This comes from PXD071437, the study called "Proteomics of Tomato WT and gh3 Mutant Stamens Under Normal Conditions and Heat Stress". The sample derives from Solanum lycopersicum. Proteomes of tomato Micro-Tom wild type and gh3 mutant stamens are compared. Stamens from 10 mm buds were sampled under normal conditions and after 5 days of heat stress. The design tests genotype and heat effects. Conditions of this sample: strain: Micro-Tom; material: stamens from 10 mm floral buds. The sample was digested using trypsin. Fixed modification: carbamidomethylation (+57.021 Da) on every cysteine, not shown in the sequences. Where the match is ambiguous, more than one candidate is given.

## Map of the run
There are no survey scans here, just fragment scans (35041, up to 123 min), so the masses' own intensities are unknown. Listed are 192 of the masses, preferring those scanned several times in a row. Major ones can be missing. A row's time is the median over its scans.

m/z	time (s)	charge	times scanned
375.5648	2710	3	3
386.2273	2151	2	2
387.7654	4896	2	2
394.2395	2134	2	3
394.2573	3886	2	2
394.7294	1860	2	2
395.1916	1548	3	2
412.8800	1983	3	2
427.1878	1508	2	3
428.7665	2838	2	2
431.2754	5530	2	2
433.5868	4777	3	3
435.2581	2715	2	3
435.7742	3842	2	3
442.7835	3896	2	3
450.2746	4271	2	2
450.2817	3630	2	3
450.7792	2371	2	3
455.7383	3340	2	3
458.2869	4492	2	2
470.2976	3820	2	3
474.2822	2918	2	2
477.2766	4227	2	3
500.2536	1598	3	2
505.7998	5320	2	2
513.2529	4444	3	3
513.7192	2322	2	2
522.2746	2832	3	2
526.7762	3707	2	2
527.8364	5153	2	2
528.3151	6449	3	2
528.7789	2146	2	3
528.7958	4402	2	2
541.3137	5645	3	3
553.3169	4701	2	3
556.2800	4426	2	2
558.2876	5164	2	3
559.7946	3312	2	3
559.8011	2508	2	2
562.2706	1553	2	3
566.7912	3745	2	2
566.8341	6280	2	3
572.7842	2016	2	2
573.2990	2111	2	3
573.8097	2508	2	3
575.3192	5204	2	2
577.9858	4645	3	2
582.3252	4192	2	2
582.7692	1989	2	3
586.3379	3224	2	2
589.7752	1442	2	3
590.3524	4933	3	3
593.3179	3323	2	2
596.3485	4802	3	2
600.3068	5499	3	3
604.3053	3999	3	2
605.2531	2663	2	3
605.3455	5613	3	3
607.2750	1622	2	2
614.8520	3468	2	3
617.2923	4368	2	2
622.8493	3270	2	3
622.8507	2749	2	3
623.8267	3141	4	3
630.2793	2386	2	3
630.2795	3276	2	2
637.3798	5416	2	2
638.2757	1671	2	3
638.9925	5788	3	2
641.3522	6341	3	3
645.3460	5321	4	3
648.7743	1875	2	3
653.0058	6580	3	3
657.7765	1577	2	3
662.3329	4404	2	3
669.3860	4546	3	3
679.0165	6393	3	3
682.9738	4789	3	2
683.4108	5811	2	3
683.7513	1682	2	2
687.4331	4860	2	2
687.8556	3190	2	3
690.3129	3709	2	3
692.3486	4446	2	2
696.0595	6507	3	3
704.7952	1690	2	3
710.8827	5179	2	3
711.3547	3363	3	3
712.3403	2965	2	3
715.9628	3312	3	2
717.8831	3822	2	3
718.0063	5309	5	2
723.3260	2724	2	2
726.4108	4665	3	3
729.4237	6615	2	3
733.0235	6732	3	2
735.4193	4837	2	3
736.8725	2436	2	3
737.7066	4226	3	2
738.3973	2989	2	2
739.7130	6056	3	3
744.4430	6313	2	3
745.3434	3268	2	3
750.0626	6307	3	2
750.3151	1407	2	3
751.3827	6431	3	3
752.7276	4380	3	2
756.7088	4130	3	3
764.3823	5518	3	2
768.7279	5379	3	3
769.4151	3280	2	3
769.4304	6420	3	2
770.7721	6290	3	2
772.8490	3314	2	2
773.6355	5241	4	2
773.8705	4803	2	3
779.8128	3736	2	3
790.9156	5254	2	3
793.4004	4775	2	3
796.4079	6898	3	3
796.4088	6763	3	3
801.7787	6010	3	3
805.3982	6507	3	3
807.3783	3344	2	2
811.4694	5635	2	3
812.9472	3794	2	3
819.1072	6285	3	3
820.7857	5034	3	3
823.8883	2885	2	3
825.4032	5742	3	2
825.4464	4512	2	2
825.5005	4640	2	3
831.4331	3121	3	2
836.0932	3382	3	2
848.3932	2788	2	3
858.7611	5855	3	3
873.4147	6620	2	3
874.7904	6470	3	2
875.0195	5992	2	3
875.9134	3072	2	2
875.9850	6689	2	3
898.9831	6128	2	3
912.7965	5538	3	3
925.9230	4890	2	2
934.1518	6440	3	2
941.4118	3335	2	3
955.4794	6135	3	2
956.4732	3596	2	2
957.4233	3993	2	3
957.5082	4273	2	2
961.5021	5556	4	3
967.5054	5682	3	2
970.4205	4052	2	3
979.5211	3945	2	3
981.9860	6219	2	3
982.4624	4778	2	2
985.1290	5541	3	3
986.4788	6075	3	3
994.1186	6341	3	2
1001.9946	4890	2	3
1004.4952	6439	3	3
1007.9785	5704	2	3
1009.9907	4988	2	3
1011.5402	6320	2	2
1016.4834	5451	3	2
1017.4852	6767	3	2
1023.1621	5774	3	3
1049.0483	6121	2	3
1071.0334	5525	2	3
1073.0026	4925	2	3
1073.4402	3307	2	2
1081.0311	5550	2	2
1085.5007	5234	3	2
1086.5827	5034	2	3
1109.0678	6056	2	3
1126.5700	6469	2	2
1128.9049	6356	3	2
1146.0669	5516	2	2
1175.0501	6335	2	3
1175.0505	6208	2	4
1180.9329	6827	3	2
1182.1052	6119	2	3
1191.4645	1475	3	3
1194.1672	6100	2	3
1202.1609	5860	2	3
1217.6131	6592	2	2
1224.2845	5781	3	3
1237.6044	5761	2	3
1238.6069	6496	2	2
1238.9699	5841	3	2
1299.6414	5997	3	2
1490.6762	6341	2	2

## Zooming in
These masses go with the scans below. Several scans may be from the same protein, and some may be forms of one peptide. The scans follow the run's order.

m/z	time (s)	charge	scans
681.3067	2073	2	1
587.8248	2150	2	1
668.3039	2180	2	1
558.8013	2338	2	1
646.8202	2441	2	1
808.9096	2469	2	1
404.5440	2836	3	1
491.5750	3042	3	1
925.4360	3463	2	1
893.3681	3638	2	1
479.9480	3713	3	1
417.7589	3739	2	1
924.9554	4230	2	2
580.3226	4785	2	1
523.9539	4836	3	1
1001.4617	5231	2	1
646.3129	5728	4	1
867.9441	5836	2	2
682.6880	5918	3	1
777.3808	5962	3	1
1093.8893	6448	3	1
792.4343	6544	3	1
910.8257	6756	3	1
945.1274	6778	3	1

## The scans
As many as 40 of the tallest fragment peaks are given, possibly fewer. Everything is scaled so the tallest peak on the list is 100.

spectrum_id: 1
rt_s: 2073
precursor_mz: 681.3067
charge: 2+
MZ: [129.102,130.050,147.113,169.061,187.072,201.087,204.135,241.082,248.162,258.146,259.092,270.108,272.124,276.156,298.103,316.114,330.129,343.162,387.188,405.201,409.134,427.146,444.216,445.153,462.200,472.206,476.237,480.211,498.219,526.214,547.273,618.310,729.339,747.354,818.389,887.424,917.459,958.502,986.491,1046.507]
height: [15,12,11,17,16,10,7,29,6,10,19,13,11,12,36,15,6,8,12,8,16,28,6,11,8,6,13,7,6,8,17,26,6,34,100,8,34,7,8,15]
Call: EGEEVAEAAAEEK
Posterior probability: 99%
Peak assignments: y8+ 818.389, b3-H2O+ 298.103, y7+ 747.354, y9+ 917.459, int EE-H2O 241.082, b4-H2O+ 427.146, y6+ 618.310, int EE 259.092, y5+ 547.273, b2-H2O+ 169.061, b2+ 187.072, y1-H2O+ 129.102, y10+ 1046.507, b3+ 316.114, y4+ 476.237, y3-H2O+ 387.188, y2+ 276.156, b4+ 445.153, y1+ 147.113, int AEA 272.124, int AE 201.087, y2-H2O+ 258.146, int AEAA 343.162, b5-H2O+ 526.214, y3+ 405.201, y7-H2O+ 729.339, int AEE 330.129

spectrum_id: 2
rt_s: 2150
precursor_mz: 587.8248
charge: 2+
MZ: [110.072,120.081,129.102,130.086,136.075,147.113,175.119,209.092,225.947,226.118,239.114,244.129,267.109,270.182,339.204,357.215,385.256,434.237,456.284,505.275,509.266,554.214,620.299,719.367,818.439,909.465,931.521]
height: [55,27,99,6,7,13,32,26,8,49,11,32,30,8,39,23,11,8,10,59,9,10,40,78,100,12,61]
Call: DKLVVDATTGR
Posterior probability: 99%
Peak assignments: y8+ 818.439, y7+ 719.367, y9+ 931.521, y5+ 505.275, b2-H2O+ 226.118, y6+ 620.299, b3-H2O+ 339.204, y1+ 175.119, b2+ 244.129, b3+ 357.215, b4+ 456.284, y4+ 434.237

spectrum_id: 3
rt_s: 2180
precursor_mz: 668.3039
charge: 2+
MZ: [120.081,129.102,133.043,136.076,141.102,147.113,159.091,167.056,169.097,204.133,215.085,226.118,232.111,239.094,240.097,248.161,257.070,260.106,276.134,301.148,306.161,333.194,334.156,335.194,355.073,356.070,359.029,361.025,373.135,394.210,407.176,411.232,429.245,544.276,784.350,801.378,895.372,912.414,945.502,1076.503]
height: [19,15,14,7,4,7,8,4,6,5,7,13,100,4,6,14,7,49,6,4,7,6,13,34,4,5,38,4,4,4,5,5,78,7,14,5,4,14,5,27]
Call: CVFQQEDPQGK
Posterior probability: 99%
Peak assignments: a2+ 232.111, y4+ 429.245, b2+ 260.106, y9+ 1076.503, imm F 120.081, y1-H2O+ 129.102, y7-NH3+ 784.350, a1+ 133.043, y8-NH3+ 912.414, int PQ 226.118, y5+ 544.276, y1+ 147.113, int FQ 276.134, y2+ 204.133, y7+ 801.378, b3+ 407.176, y4-H2O+ 411.232, int QED 373.135

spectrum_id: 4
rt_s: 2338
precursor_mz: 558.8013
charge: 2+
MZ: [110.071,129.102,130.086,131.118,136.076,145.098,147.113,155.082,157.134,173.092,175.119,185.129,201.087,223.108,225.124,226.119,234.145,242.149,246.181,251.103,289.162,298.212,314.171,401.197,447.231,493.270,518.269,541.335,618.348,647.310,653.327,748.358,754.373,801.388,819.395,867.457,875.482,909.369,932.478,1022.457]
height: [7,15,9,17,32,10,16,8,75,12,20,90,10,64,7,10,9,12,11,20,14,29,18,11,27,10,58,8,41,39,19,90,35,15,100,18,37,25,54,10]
Call: ALLATEAGTNR
Posterior probability: 90%
Peak assignments: y8+ 819.395, b2+ 185.129, y7+ 748.358, a2+ 157.134, y5+ 518.269, y9+ 932.478, y6+ 647.310, b3+ 298.212, y4+ 447.231, y1+ 175.119, y8-H2O+ 801.388, y2+ 289.162, int AT 173.092, y8-H2O++ 401.197, int AT-CO 145.098, int EA 201.087, int AT-H2O 155.082

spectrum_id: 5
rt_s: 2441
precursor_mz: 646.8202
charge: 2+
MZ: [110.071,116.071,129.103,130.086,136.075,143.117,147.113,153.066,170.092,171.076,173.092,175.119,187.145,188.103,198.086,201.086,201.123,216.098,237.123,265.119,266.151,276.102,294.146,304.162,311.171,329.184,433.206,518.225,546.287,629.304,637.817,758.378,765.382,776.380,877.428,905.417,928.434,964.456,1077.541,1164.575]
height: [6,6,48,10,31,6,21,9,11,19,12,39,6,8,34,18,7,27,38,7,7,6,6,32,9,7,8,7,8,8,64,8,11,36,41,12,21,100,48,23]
Call: QSLSTETIEER
Posterior probability: 99%
Peak assignments: y8+ 964.456, prec-H2O++ 637.817, y9+ 1077.541, y7+ 877.428, y1+ 175.119, y6+ 776.380, b2-H2O+ 198.086, y2+ 304.162, b2+ 216.098, y10+ 1164.575, b3-H2O+ 311.171, a2+ 188.103, y6-H2O+ 758.378, y4+ 546.287, y3+ 433.206, b3+ 329.184, int SL 201.123

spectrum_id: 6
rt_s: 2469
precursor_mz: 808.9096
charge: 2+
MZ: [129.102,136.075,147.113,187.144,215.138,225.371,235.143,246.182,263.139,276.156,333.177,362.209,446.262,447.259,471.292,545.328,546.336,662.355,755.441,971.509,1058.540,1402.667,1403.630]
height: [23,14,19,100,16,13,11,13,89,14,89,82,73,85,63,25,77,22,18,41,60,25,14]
Call: TLGGTESSEANVGPAVK
Posterior probability: 90%
Peak assignments: a2+ 187.144, y5+ 471.292, y11+ 1058.540, y10+ 971.509, y15+ 1402.667, y1-H2O+ 129.102, y1+ 147.113, y8+ 755.441, b2+ 215.138, y2+ 246.182

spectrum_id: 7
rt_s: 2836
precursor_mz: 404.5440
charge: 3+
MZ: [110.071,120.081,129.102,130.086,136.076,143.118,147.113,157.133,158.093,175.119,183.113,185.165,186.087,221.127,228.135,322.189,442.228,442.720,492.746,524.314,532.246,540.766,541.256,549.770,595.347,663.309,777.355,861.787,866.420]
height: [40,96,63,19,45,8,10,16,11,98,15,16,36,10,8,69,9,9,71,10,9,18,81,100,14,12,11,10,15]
Call: LNTFREEFR
Posterior probability: 99%
Peak assignments: y8++ 549.770, y1+ 175.119, imm F 120.081, y8-NH3++ 541.256, y7++ 492.746, y2+ 322.189, y8-H2O++ 540.766, y6-NH3+ 866.420, y1-NH3+ 158.093, y6++ 442.228, b2+ 228.135

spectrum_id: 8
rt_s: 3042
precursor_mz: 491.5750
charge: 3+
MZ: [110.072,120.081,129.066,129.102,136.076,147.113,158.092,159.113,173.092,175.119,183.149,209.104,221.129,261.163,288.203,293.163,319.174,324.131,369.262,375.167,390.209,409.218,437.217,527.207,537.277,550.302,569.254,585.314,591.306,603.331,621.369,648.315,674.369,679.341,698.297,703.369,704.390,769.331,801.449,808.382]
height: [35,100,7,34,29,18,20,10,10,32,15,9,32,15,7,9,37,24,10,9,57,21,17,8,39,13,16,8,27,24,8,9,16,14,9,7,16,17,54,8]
Call: IDAHIEEQFASGR
Posterior probability: 99%
Peak assignments: imm F 120.081, y4+ 390.209, y5+ 537.277, y3+ 319.174, imm H 110.072, y1+ 175.119, int DAH 324.131, a4+ 409.218, y1-NH3+ 158.092, b4+ 437.217, b6+ 679.341, b5+ 550.302, int AH 209.104, y6-NH3+ 648.315, b7+ 808.382

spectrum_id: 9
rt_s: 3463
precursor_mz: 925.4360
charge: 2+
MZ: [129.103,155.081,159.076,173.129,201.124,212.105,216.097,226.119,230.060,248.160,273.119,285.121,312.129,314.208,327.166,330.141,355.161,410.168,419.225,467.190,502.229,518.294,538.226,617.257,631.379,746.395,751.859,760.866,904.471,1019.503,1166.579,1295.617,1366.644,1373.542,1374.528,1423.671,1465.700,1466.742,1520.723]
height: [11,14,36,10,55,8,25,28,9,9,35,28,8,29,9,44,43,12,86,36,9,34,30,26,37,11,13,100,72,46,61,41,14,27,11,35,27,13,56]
Call: TGGNPGAEFDGTDLVGNTK
Posterior probability: 99%
Peak assignments: y15++ 760.866, y4+ 419.225, y9+ 904.471, y11+ 1166.579, y15+ 1520.723, y10+ 1019.503, b4+ 330.141, int PGAE 355.161, y12+ 1295.617, y6+ 631.379, b2+ 159.076, b6-NH3+ 467.190, int GNT 273.119, y14+ 1423.671, y5+ 518.294, b7-NH3+ 538.226, int PGA 226.119, int PGAEFD 617.257, b3+ 216.097, y13+ 1366.644, int PG 155.081, y15-H2O++ 751.859, b5-NH3+ 410.168, y1-H2O+ 129.103, y7+ 746.395, int PGAEF 502.229, y2+ 248.160, int NP 212.105, b4-H2O+ 312.129

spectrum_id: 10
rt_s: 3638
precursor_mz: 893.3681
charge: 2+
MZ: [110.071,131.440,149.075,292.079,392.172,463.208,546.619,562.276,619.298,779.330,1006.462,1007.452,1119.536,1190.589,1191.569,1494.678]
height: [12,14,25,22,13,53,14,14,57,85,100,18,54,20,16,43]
Call: MCGSCALNLCGVACGR
Posterior probability: 99%
Peak assignments: y9+ 1006.462, y7+ 779.330, y6+ 619.298, y10+ 1119.536, y4+ 463.208, y14+ 1494.678, b2+ 292.079, y11+ 1190.589, y5+ 562.276, y3+ 392.172

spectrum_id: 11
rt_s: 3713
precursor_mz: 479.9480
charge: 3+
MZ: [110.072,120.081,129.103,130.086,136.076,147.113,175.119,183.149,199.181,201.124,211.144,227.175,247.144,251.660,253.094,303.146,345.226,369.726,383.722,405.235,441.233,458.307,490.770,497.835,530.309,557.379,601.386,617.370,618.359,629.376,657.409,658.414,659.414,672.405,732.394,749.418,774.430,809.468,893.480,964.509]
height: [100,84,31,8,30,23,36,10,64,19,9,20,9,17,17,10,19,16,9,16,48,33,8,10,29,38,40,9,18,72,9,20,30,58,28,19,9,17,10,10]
Call: YRPLVHDVLGLR
Posterior probability: 99%
Peak assignments: imm H 110.072, b5+ 629.376, y6+ 672.405, b7++ 441.233, a5+ 601.386, y5+ 557.379, y1+ 175.119, y4+ 458.307, imm Y 136.076, b4+ 530.309, y3+ 345.226, int HD 253.094, y7+ 809.468, y7++ 405.235, int PL-CO 183.149, b2-NH3+ 303.146, int PL 211.144, b6++ 383.722, b8++ 490.770

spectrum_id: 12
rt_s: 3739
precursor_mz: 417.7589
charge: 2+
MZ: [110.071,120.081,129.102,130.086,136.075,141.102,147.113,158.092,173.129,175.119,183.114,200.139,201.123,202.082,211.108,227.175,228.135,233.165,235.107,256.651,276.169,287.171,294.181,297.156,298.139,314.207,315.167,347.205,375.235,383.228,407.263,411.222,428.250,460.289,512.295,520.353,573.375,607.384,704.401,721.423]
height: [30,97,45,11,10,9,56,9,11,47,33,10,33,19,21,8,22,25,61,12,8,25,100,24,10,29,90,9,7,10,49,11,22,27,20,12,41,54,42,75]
Call: INSLLFK
Posterior probability: 99%
Peak assignments: y2+ 294.181, imm F 120.081, b3+ 315.167, y6+ 721.423, y1+ 147.113, y5+ 607.384, y3+ 407.263, y1-H2O+ 129.102, y6-NH3+ 704.401, int SL-H2O 183.114, int SL 201.123, int SLL 314.207, a3+ 287.171, b3-H2O+ 297.156, b4+ 428.250, b2+ 228.135, b2-NH3+ 211.108, int NS 202.082, y4+ 520.353, b4-NH3+ 411.222, y1-NH3+ 130.086, int SL-CO 173.129, a2+ 200.139, b3-NH3+ 298.139, int LL 227.175, y2-H2O+ 276.169

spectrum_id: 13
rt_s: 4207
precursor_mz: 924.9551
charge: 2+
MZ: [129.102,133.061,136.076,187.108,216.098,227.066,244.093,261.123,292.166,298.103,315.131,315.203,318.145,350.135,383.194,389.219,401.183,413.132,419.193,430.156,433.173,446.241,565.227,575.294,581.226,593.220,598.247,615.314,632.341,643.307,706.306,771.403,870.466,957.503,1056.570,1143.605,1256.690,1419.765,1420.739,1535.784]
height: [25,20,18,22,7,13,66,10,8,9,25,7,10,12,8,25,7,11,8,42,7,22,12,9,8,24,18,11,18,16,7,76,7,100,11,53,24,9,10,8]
Call: unassigned

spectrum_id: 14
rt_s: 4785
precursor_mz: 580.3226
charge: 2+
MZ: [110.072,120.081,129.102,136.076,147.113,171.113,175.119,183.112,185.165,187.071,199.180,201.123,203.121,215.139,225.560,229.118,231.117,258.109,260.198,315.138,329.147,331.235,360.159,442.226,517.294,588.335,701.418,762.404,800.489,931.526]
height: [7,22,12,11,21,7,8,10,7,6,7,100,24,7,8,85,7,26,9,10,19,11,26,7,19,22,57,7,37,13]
Call: DLMVIAGEALK
Posterior probability: 99%
Peak assignments: a2+ 201.123, b2+ 229.118, y7+ 701.418, y8+ 800.489, int AGE 258.109, b3+ 360.159, int MV-CO 203.121, y6+ 588.335, y1+ 147.113, int AGEA 329.147, y5+ 517.294, y9+ 931.526, y1-H2O+ 129.102, y3+ 331.235, y2+ 260.198, int MV 231.117, int GE 187.071

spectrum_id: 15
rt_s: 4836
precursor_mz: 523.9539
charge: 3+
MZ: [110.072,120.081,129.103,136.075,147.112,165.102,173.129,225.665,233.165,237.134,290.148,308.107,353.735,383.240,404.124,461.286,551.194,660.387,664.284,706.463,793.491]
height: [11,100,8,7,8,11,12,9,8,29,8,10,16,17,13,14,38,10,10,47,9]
Call: FCQDILSPLIHVK
Posterior probability: 99%
Peak assignments: imm F 120.081, y6+ 706.463, b4+ 551.194, int HV 237.134, y3+ 383.240, y6++ 353.735, int PLIH 461.286, int CQD 404.124, imm H 110.072, b2+ 308.107, b5+ 664.284, y7+ 793.491, y1-H2O+ 129.103, y1+ 147.112

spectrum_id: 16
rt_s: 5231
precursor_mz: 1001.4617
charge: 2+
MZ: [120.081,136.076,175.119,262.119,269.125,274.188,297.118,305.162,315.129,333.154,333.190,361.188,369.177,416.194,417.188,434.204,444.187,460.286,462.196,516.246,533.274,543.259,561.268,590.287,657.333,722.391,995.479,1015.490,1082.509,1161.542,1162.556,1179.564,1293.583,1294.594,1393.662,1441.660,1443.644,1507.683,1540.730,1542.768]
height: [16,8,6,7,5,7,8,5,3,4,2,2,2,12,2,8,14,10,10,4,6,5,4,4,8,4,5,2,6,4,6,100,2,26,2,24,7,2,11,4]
Call: EAGGFVFDPSGSEFDLTAR
Posterior probability: 99%
Peak assignments: y11+ 1179.564, y12+ 1294.594, y13+ 1441.660, imm F 120.081, b5-H2O+ 444.187, y14+ 1540.730, y4+ 460.286, b5+ 462.196, b4-H2O+ 297.118, a5+ 434.204, int GGF 262.119, a6+ 533.274, y10+ 1082.509, y1+ 175.119, y11-NH3+ 1162.556, y9+ 995.479, b6-H2O+ 543.259, b6+ 561.268, y11-H2O+ 1161.542, int AGGF 333.154, y11++ 590.287, y6+ 722.391, b4+ 315.129, int GGFV 361.188

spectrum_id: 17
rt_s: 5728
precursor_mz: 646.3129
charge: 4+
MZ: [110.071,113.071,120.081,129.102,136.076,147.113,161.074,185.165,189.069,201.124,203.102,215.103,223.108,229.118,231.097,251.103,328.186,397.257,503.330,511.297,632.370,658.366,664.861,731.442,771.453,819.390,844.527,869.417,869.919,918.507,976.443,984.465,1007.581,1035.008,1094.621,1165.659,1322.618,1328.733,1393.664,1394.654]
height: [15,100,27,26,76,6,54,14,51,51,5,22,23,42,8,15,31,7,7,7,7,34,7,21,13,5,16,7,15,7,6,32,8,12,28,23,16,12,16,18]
Call: GMVDLVTETDKACEDFIFNHLK
Posterior probability: 99%
Peak assignments: a2+ 161.074, b2+ 189.069, y5+ 658.366, y16++ 984.465, int VDL 328.186, imm F 120.081, y1-H2O+ 129.102, y10+ 1322.618, y11+ 1393.664, imm H 110.071, y6+ 771.453, y4+ 511.297, y3+ 397.257, y14++ 869.417, y7+ 918.507, y1+ 147.113
Likely co-fragmented peptide: YSMDLYASYIVESLRK (3+), giving b2+ 251.103, y4+ 503.330, y5+ 632.370, y6+ 731.442, y7+ 844.527, y9+ 1094.621, y10+ 1165.659

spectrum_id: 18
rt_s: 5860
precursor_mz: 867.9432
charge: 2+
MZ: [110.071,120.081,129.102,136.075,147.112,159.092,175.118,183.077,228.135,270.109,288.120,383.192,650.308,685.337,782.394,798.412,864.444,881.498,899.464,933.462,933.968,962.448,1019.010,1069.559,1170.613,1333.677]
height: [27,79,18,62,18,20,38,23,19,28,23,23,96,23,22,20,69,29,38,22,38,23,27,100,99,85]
Call: not identified

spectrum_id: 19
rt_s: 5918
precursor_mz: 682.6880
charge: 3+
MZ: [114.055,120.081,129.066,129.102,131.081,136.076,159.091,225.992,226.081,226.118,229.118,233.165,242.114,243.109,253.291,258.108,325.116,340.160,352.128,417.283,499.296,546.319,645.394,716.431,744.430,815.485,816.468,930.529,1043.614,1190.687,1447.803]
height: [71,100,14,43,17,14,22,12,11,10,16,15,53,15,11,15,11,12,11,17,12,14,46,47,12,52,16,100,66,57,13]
Call: (ac)-AQNGSVEQFLDVAVEAAKK
Posterior probability: 99%
Peak assignments: y9+ 930.529, imm F 120.081, b1+ 114.055, y10+ 1043.614, y11+ 1190.687, b2+ 242.114, y7+ 716.431, y6+ 645.394, y1-H2O+ 129.102, y4+ 417.283, int VE 229.118, int EQ 258.108, int QN 243.109, y5+ 546.319, y13+ 1447.803

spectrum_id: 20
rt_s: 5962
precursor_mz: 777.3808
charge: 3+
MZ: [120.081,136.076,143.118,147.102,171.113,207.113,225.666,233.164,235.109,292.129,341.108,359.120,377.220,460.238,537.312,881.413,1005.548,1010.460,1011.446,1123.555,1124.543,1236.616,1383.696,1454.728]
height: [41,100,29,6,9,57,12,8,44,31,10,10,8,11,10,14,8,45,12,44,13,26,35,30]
Call: YAGIENDIAFLIENDDSFRK
Posterior probability: 90%
Peak assignments: imm Y 136.076, a2+ 207.113, y8+ 1010.460, b2+ 235.109, y9+ 1123.555, imm F 120.081, y11+ 1383.696, b3+ 292.129, y12+ 1454.728, int GI-CO 143.118, y10+ 1236.616, y7+ 881.413, y4+ 537.312, int END-H2O 341.108, int END 359.120, int GI 171.113

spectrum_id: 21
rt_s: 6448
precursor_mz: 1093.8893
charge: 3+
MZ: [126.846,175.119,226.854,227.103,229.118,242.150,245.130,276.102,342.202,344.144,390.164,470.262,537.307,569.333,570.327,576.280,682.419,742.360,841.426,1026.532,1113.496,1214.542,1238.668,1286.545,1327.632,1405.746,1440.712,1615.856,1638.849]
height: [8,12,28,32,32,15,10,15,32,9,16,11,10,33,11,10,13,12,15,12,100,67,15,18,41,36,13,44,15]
Call: DLLQVLPNSCALVVSTEIITPNYYQGSER
Posterior probability: 90%
Peak assignments: y9+ 1113.496, y10+ 1214.542, y11+ 1327.632, b13-H2O+ 1405.746, b5+ 569.333, b3+ 342.202, b2+ 229.118, int LQ 242.150, y12+ 1440.712, b6+ 682.419, y1+ 175.119, b4+ 470.262, y5+ 576.280

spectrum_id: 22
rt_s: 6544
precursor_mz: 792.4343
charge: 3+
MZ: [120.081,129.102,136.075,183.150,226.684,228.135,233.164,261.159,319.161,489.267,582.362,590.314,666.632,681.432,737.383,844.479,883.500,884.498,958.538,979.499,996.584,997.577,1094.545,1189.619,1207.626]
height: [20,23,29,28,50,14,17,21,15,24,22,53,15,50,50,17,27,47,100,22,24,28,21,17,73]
Call: KPTVGVVYNPIIDELFTGIDGK
Posterior probability: 99%
Peak assignments: b9+ 958.538, y11+ 1207.626, y6+ 590.314, y7+ 737.383, b7+ 681.432, b16-H2O++ 884.498, imm Y 136.075, y5+ 489.267, y1-H2O+ 129.102, b6+ 582.362, y9+ 979.499, y10+ 1094.545, int LF 261.159, imm F 120.081, y11-H2O+ 1189.619, int LF-CO 233.164, y3+ 319.161

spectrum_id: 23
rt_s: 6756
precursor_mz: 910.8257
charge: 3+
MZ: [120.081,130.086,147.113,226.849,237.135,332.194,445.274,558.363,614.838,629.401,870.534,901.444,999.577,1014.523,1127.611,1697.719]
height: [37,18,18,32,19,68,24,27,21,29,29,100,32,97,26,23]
Call: HVIYGTTEILTGGEFIEQLALLGQK
Posterior probability: 99%
Peak assignments: b8+ 901.444, b9+ 1014.523, y3+ 332.194, imm F 120.081, y9+ 999.577, y8+ 870.534, y6+ 629.401, y5+ 558.363, b10+ 1127.611, y4+ 445.274, b11++ 614.838, b2+ 237.135, y1+ 147.113, y1-NH3+ 130.086

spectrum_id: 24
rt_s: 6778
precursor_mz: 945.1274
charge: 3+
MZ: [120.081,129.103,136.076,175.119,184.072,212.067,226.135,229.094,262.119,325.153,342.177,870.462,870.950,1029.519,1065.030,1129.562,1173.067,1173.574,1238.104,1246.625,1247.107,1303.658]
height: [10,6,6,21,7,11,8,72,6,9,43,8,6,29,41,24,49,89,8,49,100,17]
Call: NNLFSEAGNFTSSFQRPILCLFDR
Posterior probability: 90%
Peak assignments: y20++ M+1 1173.574, b2+ 229.094, y20++ 1173.067, y21++ 1246.625, b3+ 342.177, y18++ 1065.030, y17++ 1029.519, y19++ 1129.562, y1+ 175.119, b2-NH3+ 212.067, imm F 120.081, b3-NH3+ 325.153, y21-NH3++ 1238.104, y14++ 870.462, int NF 262.119

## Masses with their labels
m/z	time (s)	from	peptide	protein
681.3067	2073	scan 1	EGEEVAEAAAEEK	40S ribosomal protein S8 (A0A3Q7I9X4)
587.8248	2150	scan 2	DKLVVDATTGR	IMP3
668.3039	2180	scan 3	CVFQQEDPQGK	CER6
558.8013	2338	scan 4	ALLATEAGTNR	IMP3
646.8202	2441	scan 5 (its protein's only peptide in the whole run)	QSLSTETIEER	Protein TIC 22-like, chloroplastic (A0A3Q7I8N2) (rests on one peptide)
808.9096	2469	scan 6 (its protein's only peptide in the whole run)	TLGGTESSEANVGPAVK	Uncharacterized protein (A0A3Q7HBJ0) (rests on one peptide)
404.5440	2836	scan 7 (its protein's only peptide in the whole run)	LNTFREEFR	PRA1 family protein (A0A3Q7JGM7) (rests on one peptide)
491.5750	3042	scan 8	IDAHIEEQFASGR	40S ribosomal protein S8 (A0A3Q7I9X4)
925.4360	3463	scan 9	TGGNPGAEFDGTDLVGNTK	SEC1 family transport protein SLY1 (A0A3Q7EUK6)
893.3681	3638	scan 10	MCGSCALNLCGVACGR	IMP3
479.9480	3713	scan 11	YRPLVHDVLGLR	SEC1 family transport protein SLY1 (A0A3Q7EUK6)
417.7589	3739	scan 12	INSLLFK	IMP3
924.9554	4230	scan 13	not assigned	-
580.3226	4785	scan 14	DLMVIAGEALK	CER6
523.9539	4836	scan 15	FCQDILSPLIHVK	SEC1 family transport protein SLY1 (A0A3Q7EUK6)
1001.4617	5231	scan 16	EAGGFVFDPSGSEFDLTAR	IMP3
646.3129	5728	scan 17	GMVDLVTETDKACEDFIFNHLK	IMP3
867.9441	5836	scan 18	not assigned	-
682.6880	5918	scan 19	(ac)-AQNGSVEQFLDVAVEAAKK	IMP3
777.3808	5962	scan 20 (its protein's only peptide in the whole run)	YAGIENDIAFLIENDDSFRK	Small ribosomal subunit protein uS3m (A0A3Q7IVV3) (rests on one peptide)
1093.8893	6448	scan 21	DLLQVLPNSCALVVSTEIITPNYYQGSER	CER6
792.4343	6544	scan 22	KPTVGVVYNPIIDELFTGIDGK	IMP3
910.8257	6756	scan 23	HVIYGTTEILTGGEFIEQLALLGQK	SEC1 family transport protein SLY1 (A0A3Q7EUK6)
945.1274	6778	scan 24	NNLFSEAGNFTSSFQRPILCLFDR	SEC1 family transport protein SLY1 (A0A3Q7EUK6)

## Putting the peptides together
- Scans 1 and 8: 2 peptides of 40S ribosomal protein S8 (LOC101267653, A0A3Q7I9X4). These scans cover residues 134-146 and 164-176 of its 221 residues.
- Scans 2, 4, 10, 12, 16, 17, 19 and 22: 8 peptides of Inositol monophosphatase 3 (IMP3, P54928). These scans cover residues 2-20, 39-60, 117-138, 158-186, 192-207 and 231-249 of its 268 residues.
- Scans 3, 14 and 21: 3 peptides of 3-ketoacyl-CoA synthase (CER6, A0A3Q7F7R2). These scans cover residues 236-264, 313-323 and 331-341 of its 496 residues.
- Scans 9, 11, 15, 23 and 24: 5 peptides of SEC1 family transport protein SLY1 (LOC101254952, A0A3Q7EUK6). These scans cover residues 42-54, 224-247, 261-272, 330-348 and 584-608 of its 620 residues.